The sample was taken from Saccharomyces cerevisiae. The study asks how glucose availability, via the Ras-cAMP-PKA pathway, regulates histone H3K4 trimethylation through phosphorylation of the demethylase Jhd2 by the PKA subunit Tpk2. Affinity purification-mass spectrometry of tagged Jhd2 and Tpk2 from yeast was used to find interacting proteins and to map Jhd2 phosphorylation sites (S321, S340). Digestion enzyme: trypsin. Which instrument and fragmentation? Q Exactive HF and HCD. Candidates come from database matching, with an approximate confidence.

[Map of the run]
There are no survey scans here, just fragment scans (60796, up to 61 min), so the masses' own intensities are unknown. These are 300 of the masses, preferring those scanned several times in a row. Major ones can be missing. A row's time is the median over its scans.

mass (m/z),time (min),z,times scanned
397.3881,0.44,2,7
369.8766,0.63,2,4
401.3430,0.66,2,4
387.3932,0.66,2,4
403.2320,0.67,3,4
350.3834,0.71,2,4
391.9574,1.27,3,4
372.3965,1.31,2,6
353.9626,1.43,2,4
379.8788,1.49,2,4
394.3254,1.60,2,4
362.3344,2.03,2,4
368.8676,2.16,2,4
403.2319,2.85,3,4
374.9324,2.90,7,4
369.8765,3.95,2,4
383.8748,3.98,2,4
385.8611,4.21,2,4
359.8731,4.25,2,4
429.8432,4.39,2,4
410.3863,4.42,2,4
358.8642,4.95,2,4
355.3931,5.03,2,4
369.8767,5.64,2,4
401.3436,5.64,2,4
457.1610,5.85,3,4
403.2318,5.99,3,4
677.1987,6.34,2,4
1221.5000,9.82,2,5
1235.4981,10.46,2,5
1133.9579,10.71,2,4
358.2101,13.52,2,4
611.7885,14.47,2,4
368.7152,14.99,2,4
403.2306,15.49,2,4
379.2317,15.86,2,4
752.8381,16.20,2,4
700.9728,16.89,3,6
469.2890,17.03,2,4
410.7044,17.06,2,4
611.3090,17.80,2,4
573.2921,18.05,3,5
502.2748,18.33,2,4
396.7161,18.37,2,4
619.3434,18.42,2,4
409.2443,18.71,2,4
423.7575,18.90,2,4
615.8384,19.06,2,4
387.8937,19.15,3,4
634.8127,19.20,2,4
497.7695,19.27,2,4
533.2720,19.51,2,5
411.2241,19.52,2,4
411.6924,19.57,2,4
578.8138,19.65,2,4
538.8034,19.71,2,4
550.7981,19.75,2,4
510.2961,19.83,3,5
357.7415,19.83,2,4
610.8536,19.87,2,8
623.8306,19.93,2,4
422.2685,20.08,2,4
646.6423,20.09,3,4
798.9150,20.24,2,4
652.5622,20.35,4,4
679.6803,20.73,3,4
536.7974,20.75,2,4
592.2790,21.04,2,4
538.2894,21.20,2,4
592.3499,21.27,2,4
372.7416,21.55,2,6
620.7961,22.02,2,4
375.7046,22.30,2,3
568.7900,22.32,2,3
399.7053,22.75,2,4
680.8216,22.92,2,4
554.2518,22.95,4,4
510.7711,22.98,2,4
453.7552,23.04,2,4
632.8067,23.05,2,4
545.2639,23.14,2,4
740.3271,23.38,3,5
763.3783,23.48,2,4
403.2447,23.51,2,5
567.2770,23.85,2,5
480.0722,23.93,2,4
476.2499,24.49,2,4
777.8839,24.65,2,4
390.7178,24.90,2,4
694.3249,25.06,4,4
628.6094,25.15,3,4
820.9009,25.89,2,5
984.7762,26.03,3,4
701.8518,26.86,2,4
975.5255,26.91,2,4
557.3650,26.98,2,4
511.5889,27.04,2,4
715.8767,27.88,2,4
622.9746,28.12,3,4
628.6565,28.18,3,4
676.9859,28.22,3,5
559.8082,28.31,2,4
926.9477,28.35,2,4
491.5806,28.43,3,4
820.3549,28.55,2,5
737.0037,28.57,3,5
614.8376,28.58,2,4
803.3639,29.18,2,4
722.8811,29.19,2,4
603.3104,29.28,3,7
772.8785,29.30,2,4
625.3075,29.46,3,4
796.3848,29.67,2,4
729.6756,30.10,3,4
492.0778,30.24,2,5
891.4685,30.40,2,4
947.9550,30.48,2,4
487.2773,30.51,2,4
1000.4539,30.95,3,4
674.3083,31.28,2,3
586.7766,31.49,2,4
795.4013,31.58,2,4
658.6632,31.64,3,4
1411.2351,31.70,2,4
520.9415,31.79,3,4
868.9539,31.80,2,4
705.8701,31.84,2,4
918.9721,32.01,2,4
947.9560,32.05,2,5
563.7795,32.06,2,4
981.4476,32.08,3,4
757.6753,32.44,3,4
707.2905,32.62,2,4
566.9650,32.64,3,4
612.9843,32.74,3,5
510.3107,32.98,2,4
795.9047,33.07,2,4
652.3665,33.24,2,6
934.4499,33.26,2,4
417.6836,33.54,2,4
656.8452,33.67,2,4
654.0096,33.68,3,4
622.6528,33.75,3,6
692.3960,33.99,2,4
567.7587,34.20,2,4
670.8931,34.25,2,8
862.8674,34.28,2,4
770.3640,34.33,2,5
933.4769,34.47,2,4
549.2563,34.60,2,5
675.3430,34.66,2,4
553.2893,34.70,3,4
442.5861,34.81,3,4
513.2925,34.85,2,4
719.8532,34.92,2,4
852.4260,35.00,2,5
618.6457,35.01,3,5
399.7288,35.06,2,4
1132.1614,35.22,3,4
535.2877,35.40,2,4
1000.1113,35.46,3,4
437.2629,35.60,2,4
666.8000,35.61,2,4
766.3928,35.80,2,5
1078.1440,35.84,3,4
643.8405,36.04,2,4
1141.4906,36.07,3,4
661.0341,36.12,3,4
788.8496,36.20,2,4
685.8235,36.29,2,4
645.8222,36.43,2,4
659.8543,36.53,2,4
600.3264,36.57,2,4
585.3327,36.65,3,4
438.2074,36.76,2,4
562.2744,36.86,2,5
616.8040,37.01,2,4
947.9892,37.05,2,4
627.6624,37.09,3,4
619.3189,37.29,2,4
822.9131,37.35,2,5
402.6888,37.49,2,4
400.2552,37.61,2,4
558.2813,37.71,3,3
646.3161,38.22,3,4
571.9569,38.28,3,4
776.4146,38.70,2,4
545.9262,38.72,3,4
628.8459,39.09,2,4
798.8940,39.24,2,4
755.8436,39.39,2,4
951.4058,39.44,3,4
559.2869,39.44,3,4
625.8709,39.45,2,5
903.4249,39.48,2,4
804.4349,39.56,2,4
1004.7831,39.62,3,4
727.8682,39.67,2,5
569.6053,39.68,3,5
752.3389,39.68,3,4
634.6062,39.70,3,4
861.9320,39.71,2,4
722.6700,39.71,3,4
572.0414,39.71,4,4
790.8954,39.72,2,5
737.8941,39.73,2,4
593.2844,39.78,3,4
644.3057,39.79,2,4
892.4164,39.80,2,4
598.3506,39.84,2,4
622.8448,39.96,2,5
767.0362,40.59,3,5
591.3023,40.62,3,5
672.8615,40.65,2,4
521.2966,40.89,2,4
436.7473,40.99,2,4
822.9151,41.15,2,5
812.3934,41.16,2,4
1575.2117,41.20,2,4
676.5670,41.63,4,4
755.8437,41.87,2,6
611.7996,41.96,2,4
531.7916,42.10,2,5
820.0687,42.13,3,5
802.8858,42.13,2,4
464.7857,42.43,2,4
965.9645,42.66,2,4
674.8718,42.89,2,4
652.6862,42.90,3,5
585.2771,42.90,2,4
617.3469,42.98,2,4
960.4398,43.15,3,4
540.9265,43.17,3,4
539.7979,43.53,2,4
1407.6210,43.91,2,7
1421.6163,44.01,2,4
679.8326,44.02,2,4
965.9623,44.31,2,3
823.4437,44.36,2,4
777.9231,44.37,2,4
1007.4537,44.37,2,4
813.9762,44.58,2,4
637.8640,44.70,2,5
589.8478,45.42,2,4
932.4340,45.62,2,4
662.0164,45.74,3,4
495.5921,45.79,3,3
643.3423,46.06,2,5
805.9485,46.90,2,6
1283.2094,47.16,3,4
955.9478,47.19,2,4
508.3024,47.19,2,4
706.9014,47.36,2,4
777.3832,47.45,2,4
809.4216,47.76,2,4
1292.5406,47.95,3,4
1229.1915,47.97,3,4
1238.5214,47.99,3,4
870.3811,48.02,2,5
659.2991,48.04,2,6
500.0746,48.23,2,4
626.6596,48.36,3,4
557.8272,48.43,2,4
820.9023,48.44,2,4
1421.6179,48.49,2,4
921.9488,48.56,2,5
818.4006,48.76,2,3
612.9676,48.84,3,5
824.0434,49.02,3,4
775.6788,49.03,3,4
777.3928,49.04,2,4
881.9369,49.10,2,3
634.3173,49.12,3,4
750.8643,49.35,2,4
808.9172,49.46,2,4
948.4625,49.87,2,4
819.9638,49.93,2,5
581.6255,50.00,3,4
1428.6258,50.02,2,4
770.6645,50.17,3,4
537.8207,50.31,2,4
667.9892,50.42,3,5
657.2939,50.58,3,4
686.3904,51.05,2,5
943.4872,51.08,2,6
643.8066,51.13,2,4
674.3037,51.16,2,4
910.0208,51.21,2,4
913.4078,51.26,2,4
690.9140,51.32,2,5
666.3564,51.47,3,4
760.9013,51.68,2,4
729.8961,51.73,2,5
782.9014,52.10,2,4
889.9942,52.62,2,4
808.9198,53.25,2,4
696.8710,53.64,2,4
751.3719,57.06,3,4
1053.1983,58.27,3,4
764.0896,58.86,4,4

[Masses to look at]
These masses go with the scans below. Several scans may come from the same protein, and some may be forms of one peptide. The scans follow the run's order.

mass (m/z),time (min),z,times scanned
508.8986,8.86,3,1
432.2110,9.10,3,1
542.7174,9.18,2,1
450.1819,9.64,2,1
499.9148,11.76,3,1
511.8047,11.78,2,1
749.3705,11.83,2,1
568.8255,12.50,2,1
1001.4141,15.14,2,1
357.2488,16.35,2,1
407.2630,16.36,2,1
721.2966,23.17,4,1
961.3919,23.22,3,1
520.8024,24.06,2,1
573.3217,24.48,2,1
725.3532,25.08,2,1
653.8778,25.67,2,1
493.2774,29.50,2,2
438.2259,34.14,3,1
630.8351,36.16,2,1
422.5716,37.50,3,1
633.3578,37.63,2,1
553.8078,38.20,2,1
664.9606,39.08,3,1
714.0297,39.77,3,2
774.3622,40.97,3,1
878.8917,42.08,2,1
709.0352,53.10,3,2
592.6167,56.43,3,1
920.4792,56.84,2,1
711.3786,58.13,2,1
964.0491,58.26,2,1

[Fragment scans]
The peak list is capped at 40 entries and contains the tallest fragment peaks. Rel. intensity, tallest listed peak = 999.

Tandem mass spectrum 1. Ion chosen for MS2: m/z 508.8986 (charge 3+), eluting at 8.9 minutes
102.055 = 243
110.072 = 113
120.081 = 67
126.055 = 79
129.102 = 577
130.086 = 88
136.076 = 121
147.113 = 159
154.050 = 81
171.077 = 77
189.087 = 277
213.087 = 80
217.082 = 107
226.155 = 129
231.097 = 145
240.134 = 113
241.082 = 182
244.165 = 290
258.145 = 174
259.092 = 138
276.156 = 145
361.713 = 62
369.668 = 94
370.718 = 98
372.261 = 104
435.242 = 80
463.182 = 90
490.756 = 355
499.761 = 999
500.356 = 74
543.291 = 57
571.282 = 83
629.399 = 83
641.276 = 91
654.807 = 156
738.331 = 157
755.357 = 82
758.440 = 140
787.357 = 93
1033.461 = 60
Proposed sequence: SESRPTEPSYDEK, highly likely, 90%
Annotation:
ion	m/z
imm(E)	102.06
y1-H2O+	129.10
y1-NH3+	130.09
imm(Y)	136.08
y1+	147.11
a2+	189.09
b2+	217.08
y2-H2O+	258.15
y2+	276.16
y6++	369.67
internal-PSYD	463.18
y5+	641.28
y11++	654.81
y6+	738.33
b7+	787.36

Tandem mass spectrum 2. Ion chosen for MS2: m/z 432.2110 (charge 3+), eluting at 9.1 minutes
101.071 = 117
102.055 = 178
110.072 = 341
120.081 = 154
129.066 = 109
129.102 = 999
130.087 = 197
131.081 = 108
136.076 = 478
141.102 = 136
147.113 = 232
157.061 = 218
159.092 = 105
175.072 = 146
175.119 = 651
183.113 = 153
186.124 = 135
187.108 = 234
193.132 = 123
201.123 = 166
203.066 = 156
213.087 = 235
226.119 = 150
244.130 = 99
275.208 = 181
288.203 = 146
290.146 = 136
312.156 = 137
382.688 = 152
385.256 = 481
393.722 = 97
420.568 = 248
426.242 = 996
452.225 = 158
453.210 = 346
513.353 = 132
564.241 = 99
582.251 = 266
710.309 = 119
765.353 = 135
Proposed sequence: GKPDVSGAEYDR isolated at M+1, highly likely, 90%
Annotation:
ion	m/z
imm(E)	102.06
imm(Y)	136.08
y1+	175.12
b2+	186.12
internal-VSG-H2O	226.12
internal-VSG	244.13
y2+	290.15
internal-PDV	312.16
y3+	453.21
y4-H2O+	564.24
y4+	582.25
y6+	710.31

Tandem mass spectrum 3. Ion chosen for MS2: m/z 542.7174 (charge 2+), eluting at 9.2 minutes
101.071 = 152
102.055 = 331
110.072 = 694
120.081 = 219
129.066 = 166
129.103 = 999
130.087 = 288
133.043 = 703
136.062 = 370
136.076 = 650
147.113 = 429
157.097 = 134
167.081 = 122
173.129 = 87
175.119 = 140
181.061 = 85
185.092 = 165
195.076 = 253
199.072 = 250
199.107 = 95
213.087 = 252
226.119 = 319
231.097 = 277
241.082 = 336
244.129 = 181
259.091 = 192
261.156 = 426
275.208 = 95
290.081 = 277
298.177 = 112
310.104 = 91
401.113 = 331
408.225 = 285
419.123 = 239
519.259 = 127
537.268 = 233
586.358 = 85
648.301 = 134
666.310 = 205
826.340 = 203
Proposed sequence: EEC(cam)EEFNK, almost certain, 99%
Annotation:
ion	m/z
a1+	102.06
imm(F)	120.08
y1-H2O+	129.10
y1-NH3+	130.09
imm(C(cam))	133.04
y1+	147.11
a2+	231.10
b2-H2O+	241.08
y2-NH3+	244.13
b2+	259.09
y2+	261.16
internal-EC(cam)	290.08
b3-H2O+	401.11
y3+	408.23
b3+	419.12
y4-H2O+	519.26
y4+	537.27
y5-H2O+	648.30
y5+	666.31
y6+	826.34

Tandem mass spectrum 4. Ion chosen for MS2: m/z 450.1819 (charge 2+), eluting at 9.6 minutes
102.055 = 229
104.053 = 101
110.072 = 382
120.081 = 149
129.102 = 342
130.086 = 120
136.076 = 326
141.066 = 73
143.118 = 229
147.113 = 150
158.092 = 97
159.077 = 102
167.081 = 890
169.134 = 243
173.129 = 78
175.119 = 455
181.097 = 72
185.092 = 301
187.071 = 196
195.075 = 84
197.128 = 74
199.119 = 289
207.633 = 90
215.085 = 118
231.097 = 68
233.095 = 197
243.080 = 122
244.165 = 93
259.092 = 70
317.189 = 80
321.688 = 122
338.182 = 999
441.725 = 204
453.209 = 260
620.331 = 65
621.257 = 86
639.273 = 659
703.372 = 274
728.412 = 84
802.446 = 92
Proposed sequence: EMGEDYR, almost certain, 98%
Annotation:
ion	m/z
a1+	102.06
imm(M)	104.05
imm(Y)	136.08
y1-NH3+	158.09
internal-GE-CO	159.08
y1+	175.12
internal-GE	187.07
a2+	233.10
b2-H2O+	243.08
y2+	338.18
y3+	453.21
y5-H2O+	621.26
y5+	639.27

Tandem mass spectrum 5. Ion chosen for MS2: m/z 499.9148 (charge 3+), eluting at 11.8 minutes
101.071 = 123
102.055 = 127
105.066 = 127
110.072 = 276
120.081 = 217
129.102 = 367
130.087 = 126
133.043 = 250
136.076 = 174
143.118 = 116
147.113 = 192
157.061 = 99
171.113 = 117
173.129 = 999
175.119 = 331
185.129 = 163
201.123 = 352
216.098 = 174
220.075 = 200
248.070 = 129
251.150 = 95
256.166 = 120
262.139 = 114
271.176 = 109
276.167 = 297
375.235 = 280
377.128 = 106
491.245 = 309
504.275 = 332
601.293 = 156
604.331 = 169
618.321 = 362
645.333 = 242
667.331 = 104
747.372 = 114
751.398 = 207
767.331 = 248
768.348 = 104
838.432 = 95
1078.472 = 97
Proposed sequence: SQIHEDGLNEVTR, almost certain, 99%
Annotation:
ion	m/z
imm(Q)	101.07
imm(E)	102.06
imm(H)	110.07
y1+	175.12
b2+	216.10
y2+	276.17
y3+	375.24
y4+	504.28
y5-NH3+	601.29
y5+	618.32
b7+	767.33

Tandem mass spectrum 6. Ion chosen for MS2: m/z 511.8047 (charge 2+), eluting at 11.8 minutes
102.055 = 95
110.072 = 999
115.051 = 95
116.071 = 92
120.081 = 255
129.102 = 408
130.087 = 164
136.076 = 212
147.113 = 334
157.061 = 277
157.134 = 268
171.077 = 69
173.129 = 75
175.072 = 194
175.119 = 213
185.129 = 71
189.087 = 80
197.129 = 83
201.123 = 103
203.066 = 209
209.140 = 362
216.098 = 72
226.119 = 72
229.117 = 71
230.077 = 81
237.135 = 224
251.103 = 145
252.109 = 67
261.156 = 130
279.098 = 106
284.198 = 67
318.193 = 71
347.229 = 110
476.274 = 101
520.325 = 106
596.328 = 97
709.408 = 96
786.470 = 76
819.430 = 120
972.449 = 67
Proposed sequence: HVVALIENK, almost certain, 99%
Annotation:
ion	m/z
imm(E)	102.06
imm(H)	110.07
y1-H2O+	129.10
y1-NH3+	130.09
y1+	147.11
a2+	209.14
b2+	237.14
y2+	261.16
internal-VAL	284.20
b3-H2O+	318.19
b5+	520.33
y7+	786.47

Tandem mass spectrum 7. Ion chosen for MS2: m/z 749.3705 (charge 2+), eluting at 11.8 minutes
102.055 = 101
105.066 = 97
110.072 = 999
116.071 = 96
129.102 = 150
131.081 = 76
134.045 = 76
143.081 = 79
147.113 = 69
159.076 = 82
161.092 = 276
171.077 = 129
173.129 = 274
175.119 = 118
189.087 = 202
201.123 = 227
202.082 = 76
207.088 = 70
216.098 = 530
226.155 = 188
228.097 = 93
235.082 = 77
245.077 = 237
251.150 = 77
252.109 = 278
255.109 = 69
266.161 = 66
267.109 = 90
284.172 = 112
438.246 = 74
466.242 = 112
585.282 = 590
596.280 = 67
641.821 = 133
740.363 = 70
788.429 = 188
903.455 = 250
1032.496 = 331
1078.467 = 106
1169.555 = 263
Proposed sequence: SQIHEDGLNEVTR, almost certain, 99%
Annotation:
ion	m/z
imm(E)	102.06
imm(H)	110.07
internal-VT-CO	173.13
y1+	175.12
internal-VT	201.12
b2+	216.10
internal-ED	245.08
internal-IH	251.15
internal-HE	267.11
a4+	438.25
b4+	466.24
y10++	585.28
y11++	641.82
parent-H2O++	740.36
y7+	788.43
y8+	903.46
y9+	1032.50
y10+	1169.56

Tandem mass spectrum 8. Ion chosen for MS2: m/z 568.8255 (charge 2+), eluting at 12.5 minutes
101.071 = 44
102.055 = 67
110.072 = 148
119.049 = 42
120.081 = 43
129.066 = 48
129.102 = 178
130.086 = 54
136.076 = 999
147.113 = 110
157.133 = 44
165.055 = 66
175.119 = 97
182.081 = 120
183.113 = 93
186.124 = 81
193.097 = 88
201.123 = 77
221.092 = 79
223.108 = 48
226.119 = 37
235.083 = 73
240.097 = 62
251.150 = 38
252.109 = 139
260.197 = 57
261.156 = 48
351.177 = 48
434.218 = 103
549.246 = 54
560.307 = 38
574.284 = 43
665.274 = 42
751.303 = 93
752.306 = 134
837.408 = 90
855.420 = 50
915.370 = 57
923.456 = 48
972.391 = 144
Relative to scan 6, this peptide measures about 114.04 Da heavier. Recurring here: scan 6's y1+ and y2+. Moved by the same mass: that scan's b2+ to 351.18 (b3+ here).
Proposed sequence: NHVVALIENK, more likely than not, 75%
Annotation:
ion	m/z
imm(E)	102.06
imm(H)	110.07
y1-H2O+	129.10
y1-NH3+	130.09
y1+	147.11
b2-NH3+	235.08
b2+	252.11
y2+	261.16
b3+	351.18
parent-NH3++	560.31

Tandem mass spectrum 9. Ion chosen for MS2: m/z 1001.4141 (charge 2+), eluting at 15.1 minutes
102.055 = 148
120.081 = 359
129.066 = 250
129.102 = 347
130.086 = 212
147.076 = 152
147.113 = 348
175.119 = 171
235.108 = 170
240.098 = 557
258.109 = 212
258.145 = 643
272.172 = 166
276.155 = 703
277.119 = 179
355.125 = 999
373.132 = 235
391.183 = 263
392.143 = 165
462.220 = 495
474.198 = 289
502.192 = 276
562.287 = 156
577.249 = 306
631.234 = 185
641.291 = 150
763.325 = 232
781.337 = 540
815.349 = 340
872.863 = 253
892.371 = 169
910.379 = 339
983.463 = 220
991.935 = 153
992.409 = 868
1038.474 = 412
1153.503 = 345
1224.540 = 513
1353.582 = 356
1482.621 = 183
Proposed sequence: EQDFEEADKEGFDADEK, almost certain, 99%
Annotation:
ion	m/z
a1+	102.06
imm(F)	120.08
y1-H2O+	129.10
y1-NH3+	130.09
y1+	147.11
b2-H2O+	240.10
b2+	258.11
y2-H2O+	258.15
y2+	276.16
internal-FE	277.12
b3-H2O+	355.13
b3+	373.13
y3+	391.18
internal-DFE	392.14
y4+	462.22
b4-H2O+	502.19
y5+	577.25
b5-H2O+	631.23
y7-H2O+	763.33
y7+	781.34
y14++	815.35
y15++	872.86
y8-H2O+	892.37
y8+	910.38
parent-H2O++	992.41
y9+	1038.47
y10+	1153.50
y11+	1224.54
y12+	1353.58
y13+	1482.62

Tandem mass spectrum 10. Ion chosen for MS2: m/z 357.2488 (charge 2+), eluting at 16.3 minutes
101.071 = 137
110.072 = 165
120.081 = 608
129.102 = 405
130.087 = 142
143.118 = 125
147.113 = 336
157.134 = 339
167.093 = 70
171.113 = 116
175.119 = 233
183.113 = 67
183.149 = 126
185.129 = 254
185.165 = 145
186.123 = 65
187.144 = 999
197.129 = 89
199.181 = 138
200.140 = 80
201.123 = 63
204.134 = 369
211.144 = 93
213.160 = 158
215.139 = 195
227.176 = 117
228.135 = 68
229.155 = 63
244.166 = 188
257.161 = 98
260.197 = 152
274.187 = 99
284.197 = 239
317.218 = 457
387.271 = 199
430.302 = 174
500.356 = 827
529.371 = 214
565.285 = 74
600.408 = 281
Proposed sequence: IAVILGK, almost certain, 99%
Annotation:
ion	m/z
y1-H2O+	129.10
y1-NH3+	130.09
y1+	147.11
a2+	157.13
b2+	185.13
y2-H2O+	186.12
y2+	204.13
b3+	284.20
y3+	317.22
y4+	430.30
y5+	529.37
y6+	600.41

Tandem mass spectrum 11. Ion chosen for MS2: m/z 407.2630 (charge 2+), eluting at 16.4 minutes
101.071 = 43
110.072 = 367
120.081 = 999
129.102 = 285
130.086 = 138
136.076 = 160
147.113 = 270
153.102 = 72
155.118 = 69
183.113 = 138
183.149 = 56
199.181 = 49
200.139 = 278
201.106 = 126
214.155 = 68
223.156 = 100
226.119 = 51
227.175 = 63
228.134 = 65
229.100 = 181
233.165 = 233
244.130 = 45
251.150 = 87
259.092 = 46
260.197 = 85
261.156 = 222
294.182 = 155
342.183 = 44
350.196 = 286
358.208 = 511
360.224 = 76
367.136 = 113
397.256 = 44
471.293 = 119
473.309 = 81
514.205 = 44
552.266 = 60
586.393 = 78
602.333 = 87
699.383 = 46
Proposed sequence: NLLLVNK, almost certain, 99%
Annotation:
ion	m/z
y1-H2O+	129.10
y1-NH3+	130.09
y1+	147.11
a2+	200.14
b2+	228.13
y2-NH3+	244.13
y2+	261.16
y3+	360.22
y4+	473.31
y5+	586.39

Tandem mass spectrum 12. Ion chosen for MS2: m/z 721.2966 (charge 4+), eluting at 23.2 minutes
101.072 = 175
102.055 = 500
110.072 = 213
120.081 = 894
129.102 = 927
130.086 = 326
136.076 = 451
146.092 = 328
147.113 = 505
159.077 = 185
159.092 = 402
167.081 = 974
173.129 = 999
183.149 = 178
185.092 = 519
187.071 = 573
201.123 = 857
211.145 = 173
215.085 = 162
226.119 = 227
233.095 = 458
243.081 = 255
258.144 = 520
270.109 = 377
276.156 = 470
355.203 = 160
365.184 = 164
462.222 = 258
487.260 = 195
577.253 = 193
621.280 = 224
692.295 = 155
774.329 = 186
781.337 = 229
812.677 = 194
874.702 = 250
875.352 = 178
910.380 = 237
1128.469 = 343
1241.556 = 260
Relative to scan 9, the neutral mass is about 880.34 Da heavier. Shared peaks include that scan's y1+, y2+, y4+, y5+, y7+ and y8+.
Proposed sequence: EMGEDYREQDFEEADKEGFDADEK, highly likely, 90%
Annotation:
ion	m/z
imm(Q)	101.07
a1+	102.06
imm(F)	120.08
y1-H2O+	129.10
y1-NH3+	130.09
imm(Y)	136.08
y1+	147.11
a2+	233.10
b2-H2O+	243.08
y2-H2O+	258.14
y2+	276.16
y4+	462.22
y5+	577.25
y19+++	774.33
y7+	781.34
y20+++	812.68
y22+++	874.70
y8+	910.38

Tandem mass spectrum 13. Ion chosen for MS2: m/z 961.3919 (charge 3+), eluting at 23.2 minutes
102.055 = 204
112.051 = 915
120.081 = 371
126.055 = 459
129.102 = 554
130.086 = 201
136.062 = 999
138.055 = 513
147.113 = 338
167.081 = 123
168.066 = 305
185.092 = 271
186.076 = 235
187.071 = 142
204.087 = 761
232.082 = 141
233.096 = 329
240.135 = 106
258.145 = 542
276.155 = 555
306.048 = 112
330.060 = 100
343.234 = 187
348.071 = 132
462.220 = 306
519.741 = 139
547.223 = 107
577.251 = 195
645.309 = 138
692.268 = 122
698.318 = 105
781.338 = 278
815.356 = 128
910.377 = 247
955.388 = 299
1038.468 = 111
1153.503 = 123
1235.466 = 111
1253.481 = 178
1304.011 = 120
The same neutral mass as scan 12, in a different charge state and at about the same time. Recurring here: that scan's y1+, y2+, y4+, y5+, y7+ and y8+.
Proposed sequence: EMGEDYREQDFEEADKEGFDADEK, highly likely, 90%
Annotation:
ion	m/z
a1+	102.06
imm(F)	120.08
y1-H2O+	129.10
y1-NH3+	130.09
y1+	147.11
internal-GE	187.07
a2+	233.10
y2-H2O+	258.15
y2+	276.16
y4+	462.22
y9++	519.74
y5+	577.25
b11-NH3++	692.27
y7+	781.34
y14++	815.36
y8+	910.38
parent-H2O+++	955.39
y9+	1038.47
y10+	1153.50
b10-H2O+	1235.47
b10+	1253.48
b22++	1304.01

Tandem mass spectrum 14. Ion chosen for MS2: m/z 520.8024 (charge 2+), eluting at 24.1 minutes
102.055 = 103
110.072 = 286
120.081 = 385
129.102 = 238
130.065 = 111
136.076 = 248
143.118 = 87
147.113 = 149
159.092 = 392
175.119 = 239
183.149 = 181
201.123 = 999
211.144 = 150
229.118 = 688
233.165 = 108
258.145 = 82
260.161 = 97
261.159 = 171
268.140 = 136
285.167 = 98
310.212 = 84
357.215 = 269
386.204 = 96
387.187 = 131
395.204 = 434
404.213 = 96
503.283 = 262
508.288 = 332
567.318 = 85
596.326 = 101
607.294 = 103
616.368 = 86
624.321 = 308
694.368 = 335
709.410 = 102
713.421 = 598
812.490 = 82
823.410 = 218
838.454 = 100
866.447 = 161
Proposed sequence: DIVPIVQEK, almost certain, 99%
Annotation:
ion	m/z
imm(E)	102.06
y1-H2O+	129.10
y1+	147.11
a2+	201.12
b2+	229.12
y2-H2O+	258.15
internal-IVP	310.21
y6++	357.22
y3-H2O+	386.20
y3-NH3+	387.19
y3+	404.21
y4+	503.28
internal-PIVQE	567.32
y5+	616.37
y6+	713.42
y7+	812.49

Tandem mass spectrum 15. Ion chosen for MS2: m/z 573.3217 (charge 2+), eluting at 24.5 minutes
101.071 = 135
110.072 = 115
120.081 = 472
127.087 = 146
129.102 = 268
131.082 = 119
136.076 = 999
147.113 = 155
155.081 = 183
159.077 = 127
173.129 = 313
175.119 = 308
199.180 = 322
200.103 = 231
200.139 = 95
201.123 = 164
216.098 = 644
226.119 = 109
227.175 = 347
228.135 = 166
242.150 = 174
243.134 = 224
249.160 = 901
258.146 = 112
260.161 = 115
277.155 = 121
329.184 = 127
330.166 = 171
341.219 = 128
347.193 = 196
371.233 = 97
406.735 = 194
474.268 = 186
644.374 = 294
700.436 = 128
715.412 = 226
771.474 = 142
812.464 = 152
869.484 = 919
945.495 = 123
Proposed sequence: YIGPAGLVAER, almost certain, 99%
Annotation:
ion	m/z
internal-GP-CO	127.09
imm(Y)	136.08
internal-GP	155.08
y1+	175.12
internal-GPA	226.12
internal-AGL	242.15
a2+	249.16
b2+	277.16
internal-AGLV	341.22
y8++	406.74
y4+	474.27
y6+	644.37
y7+	715.41
y8+	812.46
y9+	869.48

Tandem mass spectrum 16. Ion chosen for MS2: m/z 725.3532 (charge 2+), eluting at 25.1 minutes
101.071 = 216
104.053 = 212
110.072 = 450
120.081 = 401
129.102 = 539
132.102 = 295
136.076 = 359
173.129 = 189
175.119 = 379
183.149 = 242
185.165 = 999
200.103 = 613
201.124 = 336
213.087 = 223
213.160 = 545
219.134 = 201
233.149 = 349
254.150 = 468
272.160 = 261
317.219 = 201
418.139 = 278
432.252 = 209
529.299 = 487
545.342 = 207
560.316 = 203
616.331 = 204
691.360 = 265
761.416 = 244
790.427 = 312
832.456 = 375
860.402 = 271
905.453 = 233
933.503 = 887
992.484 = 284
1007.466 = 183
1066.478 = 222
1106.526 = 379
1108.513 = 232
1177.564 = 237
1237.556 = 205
Proposed sequence: QAALYNAAEDLDR, highly likely, 90%
Annotation:
ion	m/z
a1+	101.07
imm(Y)	136.08
y1+	175.12
b2+	200.10
y9+	1066.48

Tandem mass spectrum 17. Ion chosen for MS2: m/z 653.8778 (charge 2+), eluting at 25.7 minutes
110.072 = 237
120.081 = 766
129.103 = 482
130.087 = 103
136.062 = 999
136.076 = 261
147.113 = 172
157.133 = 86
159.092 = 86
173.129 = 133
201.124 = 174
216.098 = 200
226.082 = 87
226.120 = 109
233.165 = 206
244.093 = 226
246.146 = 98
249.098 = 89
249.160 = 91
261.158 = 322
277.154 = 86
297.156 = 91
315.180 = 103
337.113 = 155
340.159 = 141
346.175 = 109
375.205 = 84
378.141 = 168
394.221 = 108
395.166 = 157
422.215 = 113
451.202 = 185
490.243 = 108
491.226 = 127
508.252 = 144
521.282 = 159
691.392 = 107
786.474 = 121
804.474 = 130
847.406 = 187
Against scan 6, the neutral mass is about 284.15 Da heavier. The peaks in common include that scan's y1+, y2+ and y7+. Moved by the same mass: that scan's b2+ to 521.28 (b5+ here), b5+ to 804.47 (b8+ here).
Proposed sequence: GLNHVVALIENK, almost certain, 99%
Annotation:
ion	m/z
imm(H)	110.07
y1-H2O+	129.10
y1-NH3+	130.09
y1+	147.11
y2+	261.16
a4+	394.22
b4+	422.22
b5+	521.28
b7+	691.39
y7+	786.47
b8+	804.47

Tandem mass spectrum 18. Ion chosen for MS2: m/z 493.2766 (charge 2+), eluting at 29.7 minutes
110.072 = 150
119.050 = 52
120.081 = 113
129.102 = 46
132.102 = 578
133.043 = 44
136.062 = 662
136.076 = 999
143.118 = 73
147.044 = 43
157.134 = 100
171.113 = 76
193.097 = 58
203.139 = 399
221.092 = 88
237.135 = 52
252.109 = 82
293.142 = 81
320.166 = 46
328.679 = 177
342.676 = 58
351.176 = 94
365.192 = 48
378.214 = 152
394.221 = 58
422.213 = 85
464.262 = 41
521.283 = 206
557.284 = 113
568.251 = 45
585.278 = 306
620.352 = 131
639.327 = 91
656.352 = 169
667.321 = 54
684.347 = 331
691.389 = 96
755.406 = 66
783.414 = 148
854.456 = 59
Proposed sequence: YGLNHVVAL, almost certain, 98%
Annotation:
ion	m/z
imm(H)	110.07
y1+	132.10
imm(Y)	136.08
internal-GL-CO	143.12
internal-GL	171.11
a2+	193.10
y2+	203.14
b2+	221.09
internal-HV	237.14
internal-NH	252.11
b5++	293.14
b6++	342.68
internal-NHV	351.18
internal-LNH	365.19
internal-GLNH	422.21
internal-LNHV	464.26
a5+	557.28
b5-NH3+	568.25
b5+	585.28
a6+	656.35
b6-NH3+	667.32
b6+	684.35
b7+	783.41
b8+	854.46

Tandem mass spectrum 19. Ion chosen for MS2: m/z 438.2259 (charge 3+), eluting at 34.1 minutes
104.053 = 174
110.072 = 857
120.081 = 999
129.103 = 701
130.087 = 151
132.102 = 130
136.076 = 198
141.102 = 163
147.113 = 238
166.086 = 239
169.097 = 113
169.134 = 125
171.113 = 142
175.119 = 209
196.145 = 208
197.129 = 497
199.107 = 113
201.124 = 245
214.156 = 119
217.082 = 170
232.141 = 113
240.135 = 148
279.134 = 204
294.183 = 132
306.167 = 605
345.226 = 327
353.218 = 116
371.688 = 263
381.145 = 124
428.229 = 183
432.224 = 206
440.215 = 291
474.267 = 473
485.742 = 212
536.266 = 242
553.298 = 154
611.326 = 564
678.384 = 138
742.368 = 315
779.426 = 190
Proposed sequence: QLTDIMHEIGR, almost certain, 99%
Annotation:
ion	m/z
imm(M)	104.05
imm(H)	110.07
internal-IG	171.11
y1+	175.12
a2+	214.16
internal-TD	217.08
y2+	232.14
y5++	306.17
y3+	345.23
y6++	371.69
y7++	428.23
parent-H2O+++	432.22
b4-H2O+	440.22
y4+	474.27
y8++	485.74
y9++	536.27
b5-H2O+	553.30
y5+	611.33
y6+	742.37

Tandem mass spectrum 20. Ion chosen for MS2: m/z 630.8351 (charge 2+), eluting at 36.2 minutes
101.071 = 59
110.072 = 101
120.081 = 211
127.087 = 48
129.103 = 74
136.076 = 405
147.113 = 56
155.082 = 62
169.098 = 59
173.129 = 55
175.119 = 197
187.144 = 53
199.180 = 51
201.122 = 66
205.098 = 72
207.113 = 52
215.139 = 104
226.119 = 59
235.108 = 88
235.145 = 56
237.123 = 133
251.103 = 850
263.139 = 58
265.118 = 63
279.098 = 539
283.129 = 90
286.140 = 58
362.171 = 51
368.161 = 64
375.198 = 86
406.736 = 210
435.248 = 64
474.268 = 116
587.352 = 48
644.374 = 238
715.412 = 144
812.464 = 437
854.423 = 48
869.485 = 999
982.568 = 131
Relative to scan 15, the neutral mass is about 115.03 Da heavier. The peaks in common include that scan's y1+, y4+, y6+, y7+, y8+, y8++ and y9+.
Proposed sequence: DYIGPAGLVAER, almost certain, 99%
Annotation:
ion	m/z
internal-GP-CO	127.09
imm(Y)	136.08
internal-GP	155.08
internal-PA	169.10
y1+	175.12
internal-GPA	226.12
a2+	251.10
b2+	279.10
y3+	375.20
y8++	406.74
y9++	435.25
y4+	474.27
y5+	587.35
y6+	644.37
y7+	715.41
y8+	812.46
y9+	869.49
y10+	982.57

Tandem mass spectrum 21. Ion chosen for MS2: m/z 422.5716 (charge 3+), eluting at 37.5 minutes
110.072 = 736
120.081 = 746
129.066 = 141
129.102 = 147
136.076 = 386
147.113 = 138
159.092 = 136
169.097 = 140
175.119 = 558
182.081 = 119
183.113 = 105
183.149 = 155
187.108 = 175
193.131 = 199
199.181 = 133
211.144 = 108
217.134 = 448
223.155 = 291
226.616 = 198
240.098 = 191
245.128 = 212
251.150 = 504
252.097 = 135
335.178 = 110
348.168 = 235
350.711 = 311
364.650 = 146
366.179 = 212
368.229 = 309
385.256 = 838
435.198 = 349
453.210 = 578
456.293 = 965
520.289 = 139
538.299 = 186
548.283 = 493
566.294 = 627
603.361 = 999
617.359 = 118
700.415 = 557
Proposed sequence: HLDSLPFAPLR, almost certain, 99%
Annotation:
ion	m/z
imm(H)	110.07
imm(F)	120.08
internal-AP	169.10
y1+	175.12
internal-LP-CO	183.15
y3++	193.13
internal-LP	211.14
internal-PF-CO	217.13
a2+	223.16
internal-PF	245.13
b2+	251.15
b3-H2O+	348.17
y6++	350.71
b3+	366.18
y3-NH3+	368.23
y3+	385.26
b4-H2O+	435.20
b4+	453.21
y4+	456.29
a5+	538.30
b5-H2O+	548.28
b5+	566.29
y5+	603.36
y6+	700.42

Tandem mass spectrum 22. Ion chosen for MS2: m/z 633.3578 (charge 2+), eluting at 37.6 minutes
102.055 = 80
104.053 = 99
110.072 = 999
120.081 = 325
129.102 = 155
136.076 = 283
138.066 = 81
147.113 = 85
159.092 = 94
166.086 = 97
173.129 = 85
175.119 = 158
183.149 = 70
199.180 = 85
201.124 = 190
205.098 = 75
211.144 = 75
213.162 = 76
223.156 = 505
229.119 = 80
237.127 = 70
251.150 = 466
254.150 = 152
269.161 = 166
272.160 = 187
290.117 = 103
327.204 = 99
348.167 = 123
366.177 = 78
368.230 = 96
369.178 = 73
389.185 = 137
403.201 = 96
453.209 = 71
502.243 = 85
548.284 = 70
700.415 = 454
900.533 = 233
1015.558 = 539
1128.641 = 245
Same neutral mass as scan 21, in a different charge state and at about the same time. Recurring here: that scan's b2+, b3+, b4+, y1+ and y6+.
Proposed sequence: HLDSLPFAPLR, highly likely, 90%
Annotation:
ion	m/z
imm(H)	110.07
imm(F)	120.08
internal-SL-CO	173.13
y1+	175.12
internal-LP-CO	183.15
internal-SL	201.12
internal-LP	211.14
a2+	223.16
internal-LD	229.12
b2+	251.15
b3-H2O+	348.17
b3+	366.18
y3-NH3+	368.23
b4+	453.21
b5-H2O+	548.28
y6+	700.42
y8+	900.53
y9+	1015.56
y10+	1128.64

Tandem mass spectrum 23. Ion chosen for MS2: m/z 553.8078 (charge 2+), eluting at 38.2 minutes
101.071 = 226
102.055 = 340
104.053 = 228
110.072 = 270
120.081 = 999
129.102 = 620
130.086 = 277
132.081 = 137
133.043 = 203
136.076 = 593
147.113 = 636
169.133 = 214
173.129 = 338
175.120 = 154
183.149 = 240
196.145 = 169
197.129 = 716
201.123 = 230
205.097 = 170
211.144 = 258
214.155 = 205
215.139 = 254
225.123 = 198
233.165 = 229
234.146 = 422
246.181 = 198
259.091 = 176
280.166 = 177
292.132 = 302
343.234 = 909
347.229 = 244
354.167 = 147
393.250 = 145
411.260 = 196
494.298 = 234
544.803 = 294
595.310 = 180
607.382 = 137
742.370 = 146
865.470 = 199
Proposed sequence: QLEELFLSK, almost certain, 99%
Annotation:
ion	m/z
a1+	101.07
imm(E)	102.06
imm(F)	120.08
y1-H2O+	129.10
y1-NH3+	130.09
y1+	147.11
a2+	214.16
b2-NH3+	225.12
y2+	234.15
y3+	347.23
b3-NH3+	354.17
y4+	494.30
parent-H2O++	544.80
b5-H2O+	595.31
y5+	607.38
b6-H2O+	742.37
y7+	865.47

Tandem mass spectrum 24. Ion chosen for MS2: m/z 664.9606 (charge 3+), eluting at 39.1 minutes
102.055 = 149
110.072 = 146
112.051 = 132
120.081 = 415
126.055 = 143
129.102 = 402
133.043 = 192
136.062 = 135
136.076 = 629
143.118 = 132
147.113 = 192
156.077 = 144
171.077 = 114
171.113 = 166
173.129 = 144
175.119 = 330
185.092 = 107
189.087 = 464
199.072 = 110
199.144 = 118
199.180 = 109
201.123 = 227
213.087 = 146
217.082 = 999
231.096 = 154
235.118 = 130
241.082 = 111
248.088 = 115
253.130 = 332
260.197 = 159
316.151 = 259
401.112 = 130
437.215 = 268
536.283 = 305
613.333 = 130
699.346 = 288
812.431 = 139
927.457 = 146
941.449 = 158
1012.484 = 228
Proposed sequence: EEC(cam)EEFNKDLYVFDR, highly likely, 90%
Annotation:
ion	m/z
a1+	102.06
imm(F)	120.08
imm(C(cam))	133.04
imm(Y)	136.08
y1+	175.12
a2+	231.10
b2-H2O+	241.08
b3-H2O+	401.11
y3+	437.22
y4+	536.28
y5+	699.35
y6+	812.43
y7+	927.46

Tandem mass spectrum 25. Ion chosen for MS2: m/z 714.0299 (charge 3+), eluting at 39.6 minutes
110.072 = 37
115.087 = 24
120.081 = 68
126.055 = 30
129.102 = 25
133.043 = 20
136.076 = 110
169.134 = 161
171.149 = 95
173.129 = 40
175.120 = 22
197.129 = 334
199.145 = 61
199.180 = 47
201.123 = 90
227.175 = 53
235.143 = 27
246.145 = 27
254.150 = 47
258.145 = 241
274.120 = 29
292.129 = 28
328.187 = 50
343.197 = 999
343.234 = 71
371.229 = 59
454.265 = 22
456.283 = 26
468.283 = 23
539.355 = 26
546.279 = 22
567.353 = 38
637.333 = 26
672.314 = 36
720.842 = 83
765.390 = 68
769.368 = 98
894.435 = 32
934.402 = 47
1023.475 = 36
Proposed sequence: LLYVNPPPHLEDDTPYTR, highly likely, 90%
Annotation:
ion	m/z
imm(H)	110.07
imm(Y)	136.08
y1+	175.12
a2+	199.18
b2+	227.18
y5+	637.33
y11++	672.31
y12++	720.84
y13++	769.37

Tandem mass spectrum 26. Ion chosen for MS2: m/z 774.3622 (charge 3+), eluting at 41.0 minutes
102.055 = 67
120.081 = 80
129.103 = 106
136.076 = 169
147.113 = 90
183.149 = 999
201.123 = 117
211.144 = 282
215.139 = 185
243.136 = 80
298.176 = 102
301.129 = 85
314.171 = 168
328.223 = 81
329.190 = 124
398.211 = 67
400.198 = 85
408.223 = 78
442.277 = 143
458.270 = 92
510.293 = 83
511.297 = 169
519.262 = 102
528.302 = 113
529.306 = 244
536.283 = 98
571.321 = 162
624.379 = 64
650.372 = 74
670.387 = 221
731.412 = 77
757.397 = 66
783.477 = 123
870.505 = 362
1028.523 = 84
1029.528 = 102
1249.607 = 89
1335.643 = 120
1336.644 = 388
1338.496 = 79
Proposed sequence: NKEEYEDGEEDISLVEIGPR, highly likely, 90%
Annotation:
ion	m/z
imm(E)	102.06
imm(Y)	136.08
y3+	329.19
y4+	442.28
y5+	571.32
y6+	670.39
y7+	783.48
y8+	870.51
b11+	1338.50

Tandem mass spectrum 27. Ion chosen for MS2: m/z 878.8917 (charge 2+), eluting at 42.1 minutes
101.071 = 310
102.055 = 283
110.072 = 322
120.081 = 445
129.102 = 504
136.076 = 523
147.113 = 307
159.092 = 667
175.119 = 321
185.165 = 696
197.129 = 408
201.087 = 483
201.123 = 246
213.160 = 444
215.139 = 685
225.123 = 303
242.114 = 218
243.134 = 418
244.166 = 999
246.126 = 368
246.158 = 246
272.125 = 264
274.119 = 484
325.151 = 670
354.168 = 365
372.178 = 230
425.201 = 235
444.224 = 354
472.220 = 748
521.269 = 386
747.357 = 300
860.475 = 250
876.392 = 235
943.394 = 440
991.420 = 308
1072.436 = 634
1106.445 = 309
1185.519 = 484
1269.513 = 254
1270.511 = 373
Proposed sequence: ELEAEIEC(cam)FDSTTGR, almost certain, 99%
Annotation:
ion	m/z
a1+	102.06
imm(F)	120.08
y1+	175.12
a2+	215.14
b2-H2O+	225.12
b2+	243.13
b3-H2O+	354.17
b3+	372.18
b4-H2O+	425.20
y5+	521.27
y8+	943.39
y9+	1072.44
y10+	1185.52

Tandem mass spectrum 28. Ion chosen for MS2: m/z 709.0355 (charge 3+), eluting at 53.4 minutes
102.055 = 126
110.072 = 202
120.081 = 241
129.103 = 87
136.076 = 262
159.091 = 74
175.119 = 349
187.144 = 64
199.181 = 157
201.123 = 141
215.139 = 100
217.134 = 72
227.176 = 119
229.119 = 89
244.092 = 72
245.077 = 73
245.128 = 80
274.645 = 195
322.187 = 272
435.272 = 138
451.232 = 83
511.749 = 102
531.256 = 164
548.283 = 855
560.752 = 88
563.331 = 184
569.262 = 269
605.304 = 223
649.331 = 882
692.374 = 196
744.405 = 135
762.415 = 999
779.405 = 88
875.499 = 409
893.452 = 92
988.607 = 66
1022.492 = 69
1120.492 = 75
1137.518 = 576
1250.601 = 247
Proposed sequence: LAHLQESNEDLLLTPFER, almost certain, 99%
Annotation:
ion	m/z
imm(E)	102.06
imm(H)	110.07
imm(F)	120.08
y1+	175.12
internal-LT-CO	187.14
internal-LL-CO	199.18
internal-DL-CO	201.12
internal-LT	215.14
internal-PF-CO	217.13
internal-LL	227.18
internal-DL	229.12
internal-NE	244.09
internal-ED	245.08
internal-PF	245.13
y4++	274.65
b3+	322.19
b4+	435.27
y3+	451.23
b9++	511.75
y4-NH3+	531.26
y4+	548.28
b10-NH3++	560.75
b5+	563.33
b10++	569.26
y5+	649.33
b6+	692.37
y6-H2O+	744.41
y6+	762.42
b7+	779.41
y7+	875.50
b8+	893.45
b9+	1022.49
b10-NH3+	1120.49
b10+	1137.52
b11+	1250.60

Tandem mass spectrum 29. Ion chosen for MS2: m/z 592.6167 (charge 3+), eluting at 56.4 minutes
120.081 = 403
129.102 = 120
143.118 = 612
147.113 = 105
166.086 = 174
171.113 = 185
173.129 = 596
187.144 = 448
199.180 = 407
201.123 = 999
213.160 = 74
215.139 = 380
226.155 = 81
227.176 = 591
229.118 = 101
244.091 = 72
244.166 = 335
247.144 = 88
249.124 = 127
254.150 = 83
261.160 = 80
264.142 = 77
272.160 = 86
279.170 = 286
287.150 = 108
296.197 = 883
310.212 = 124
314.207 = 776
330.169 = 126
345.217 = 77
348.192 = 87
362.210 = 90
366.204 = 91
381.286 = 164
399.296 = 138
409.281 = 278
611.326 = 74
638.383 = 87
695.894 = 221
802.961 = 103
Proposed sequence: NSFDQLTDIMHEIGR, about even, 60%
Annotation:
ion	m/z
imm(F)	120.08
y5+	611.33

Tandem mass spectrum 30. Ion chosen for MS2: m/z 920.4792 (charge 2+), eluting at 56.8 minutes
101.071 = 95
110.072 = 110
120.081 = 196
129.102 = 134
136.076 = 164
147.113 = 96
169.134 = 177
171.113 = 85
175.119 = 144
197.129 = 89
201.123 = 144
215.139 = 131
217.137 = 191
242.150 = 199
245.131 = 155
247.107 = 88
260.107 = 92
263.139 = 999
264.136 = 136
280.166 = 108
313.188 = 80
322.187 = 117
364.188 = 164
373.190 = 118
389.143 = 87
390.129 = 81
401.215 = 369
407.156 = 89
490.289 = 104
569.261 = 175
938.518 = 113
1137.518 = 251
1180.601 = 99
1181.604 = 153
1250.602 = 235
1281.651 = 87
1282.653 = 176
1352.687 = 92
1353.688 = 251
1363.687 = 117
Relative to scan 28, this peptide measures about 285.14 Da lighter. Recurring here: scan 28's b3+, b10+, b10++ and b11+. Shifted by that mass: that scan's y4+ to 263.14 (y2+ here), y5+ to 364.19 (y3+ here).
Proposed sequence: LAHLQESNEDLLLTPF, highly likely, 90%
Annotation:
ion	m/z
imm(Q)	101.07
imm(H)	110.07
imm(F)	120.08
y2+	263.14
b3+	322.19
y3+	364.19
b10++	569.26
b10+	1137.52
b11+	1250.60
b12+	1363.69

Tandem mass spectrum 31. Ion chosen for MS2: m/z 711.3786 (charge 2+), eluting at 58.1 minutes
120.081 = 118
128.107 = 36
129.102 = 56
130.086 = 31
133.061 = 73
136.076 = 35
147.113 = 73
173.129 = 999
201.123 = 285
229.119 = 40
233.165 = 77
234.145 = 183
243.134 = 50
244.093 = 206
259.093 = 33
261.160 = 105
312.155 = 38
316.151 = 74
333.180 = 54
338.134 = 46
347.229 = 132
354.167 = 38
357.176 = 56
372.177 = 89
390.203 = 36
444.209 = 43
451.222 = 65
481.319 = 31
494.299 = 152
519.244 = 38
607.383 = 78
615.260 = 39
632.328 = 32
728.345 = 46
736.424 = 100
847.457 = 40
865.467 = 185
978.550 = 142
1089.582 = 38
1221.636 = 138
Against scan 23, the neutral mass is about 315.14 Da heavier. Shared peaks include scan 23's y1+, y2+, y3+, y4+, y5+ and y7+.
Proposed sequence: SIDQLEELFLSK, almost certain, 99%
Annotation:
ion	m/z
imm(F)	120.08
y1-H2O+	129.10
y1-NH3+	130.09
y1+	147.11
a2+	173.13
b2+	201.12
internal-ID	229.12
internal-LF-CO	233.17
y2+	234.15
internal-LE	243.13
internal-DQ	244.09
internal-EE	259.09
internal-LF	261.16
b3+	316.15
y3+	347.23
internal-LEE-H2O	354.17
internal-IDQ	357.18
internal-LEE	372.18
internal-ELF	390.20
b4+	444.21
y4+	494.30
internal-EELF	519.24
y5+	607.38
y6+	736.42
y7-H2O+	847.46
y7+	865.47
y8+	978.55
y9-NH3+	1089.58
y10+	1221.64

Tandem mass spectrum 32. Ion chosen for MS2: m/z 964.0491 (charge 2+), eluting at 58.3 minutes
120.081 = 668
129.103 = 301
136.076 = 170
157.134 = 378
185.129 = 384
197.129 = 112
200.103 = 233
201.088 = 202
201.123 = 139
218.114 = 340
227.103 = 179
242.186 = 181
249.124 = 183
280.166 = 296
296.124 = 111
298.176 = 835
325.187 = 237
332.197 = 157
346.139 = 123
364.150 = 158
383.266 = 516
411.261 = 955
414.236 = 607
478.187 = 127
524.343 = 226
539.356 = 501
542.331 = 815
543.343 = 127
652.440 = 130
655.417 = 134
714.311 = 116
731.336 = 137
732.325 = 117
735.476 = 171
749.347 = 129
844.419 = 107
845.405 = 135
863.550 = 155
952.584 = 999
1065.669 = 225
Proposed sequence: AIFTDNSLLPSLIKPVQA, almost certain, 99%
Annotation:
ion	m/z
imm(F)	120.08
a2+	157.13
b2+	185.13
internal-PV	197.13
y2-H2O+	200.10
y2-NH3+	201.09
internal-SL	201.12
y2+	218.11
internal-IK	242.19
internal-FT	249.12
internal-LPS-H2O	280.17
internal-LPS	298.18
internal-PVQ	325.19
b3+	332.20
internal-FTD-H2O	346.14
internal-FTD	364.15
internal-SLLP	411.26
y4+	414.24
internal-PSLIK	539.36
y5+	542.33
y6+	655.42
b7-H2O+	731.34
b7-NH3+	732.33
b7+	749.35
b8-H2O+	844.42
b8-NH3+	845.41
y9+	952.58
y10+	1065.67

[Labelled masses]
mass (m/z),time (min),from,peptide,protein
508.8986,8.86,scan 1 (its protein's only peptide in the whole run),SESRPTEPSYDEK,CHS1 (rests on one peptide)
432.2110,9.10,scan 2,GKPDVSGAEYDR isolated at M+1,MVP1
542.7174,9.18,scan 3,EEC(cam)EEFNK,LSG1
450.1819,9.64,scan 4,EMGEDYR,LSG1
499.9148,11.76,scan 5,SQIHEDGLNEVTR,HTS1
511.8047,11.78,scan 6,HVVALIENK,RPL8A
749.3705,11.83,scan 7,SQIHEDGLNEVTR,HTS1
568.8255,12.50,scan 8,NHVVALIENK (uncertain),"RPL8A, if the peptide is right"
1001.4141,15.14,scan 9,EQDFEEADKEGFDADEK,LSG1
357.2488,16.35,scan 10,IAVILGK,HTS1
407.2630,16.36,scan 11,NLLLVNK,LSG1 (or a close relative)
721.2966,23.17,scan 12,EMGEDYREQDFEEADKEGFDADEK,LSG1
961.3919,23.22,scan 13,EMGEDYREQDFEEADKEGFDADEK,LSG1
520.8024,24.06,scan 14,DIVPIVQEK,HTS1
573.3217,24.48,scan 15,YIGPAGLVAER,LSG1
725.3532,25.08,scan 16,QAALYNAAEDLDR,LSG1
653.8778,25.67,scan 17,GLNHVVALIENK,RPL8A
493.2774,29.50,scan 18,YGLNHVVAL,RPL8A
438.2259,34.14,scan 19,QLTDIMHEIGR,FAA1
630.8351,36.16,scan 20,DYIGPAGLVAER,LSG1
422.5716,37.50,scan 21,HLDSLPFAPLR,YBR056W
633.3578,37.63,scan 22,HLDSLPFAPLR,YBR056W
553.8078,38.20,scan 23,QLEELFLSK,LSG1
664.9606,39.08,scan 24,EEC(cam)EEFNKDLYVFDR,LSG1
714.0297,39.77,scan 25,LLYVNPPPHLEDDTPYTR,LSG1
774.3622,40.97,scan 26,NKEEYEDGEEDISLVEIGPR,BRX1
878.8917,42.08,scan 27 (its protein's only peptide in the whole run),ELEAEIEC(cam)FDSTTGR,RRP40 (rests on one peptide)
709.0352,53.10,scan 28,LAHLQESNEDLLLTPFER,LSG1
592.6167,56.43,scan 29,NSFDQLTDIMHEIGR (uncertain),"FAA1, if the peptide is right"
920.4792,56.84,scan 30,LAHLQESNEDLLLTPF,LSG1
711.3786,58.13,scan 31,SIDQLEELFLSK,LSG1
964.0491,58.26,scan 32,AIFTDNSLLPSLIKPVQA,FAA1

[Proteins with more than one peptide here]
- Scans 3, 4, 9, 11, 12, 13, 15, 16, 20, 23, 24, 25, 28, 30 and 31: 14 peptides of Large subunit GTPase 1 (LSG1, P53145). These scans cover residues 166-183, 231-237, 277-300, 309-320, 416-427, 496-528 and 581-593 of its 640 residues. 1 of the peptides could also come from a close relative.
- Scans 5, 7, 10 and 14: 3 peptides of Histidine--tRNA ligase, mitochondrial (HTS1, P07263). These scans cover residues 484-490, 519-527 and 529-541 of its 546 residues.
- Scans 6, 17 and 18: 3 peptides of Large ribosomal subunit protein eL8A (RPL8A, P17076). These scans cover residues 134-146 of its 256 residues. Scan 8 may belong here too.
- Scans 19 and 32: 2 peptides of Long-chain-fatty-acid--CoA ligase 1 (FAA1, P30624). These scans cover residues 104-114 and 176-193 of its 700 residues. Scan 29 may belong here too.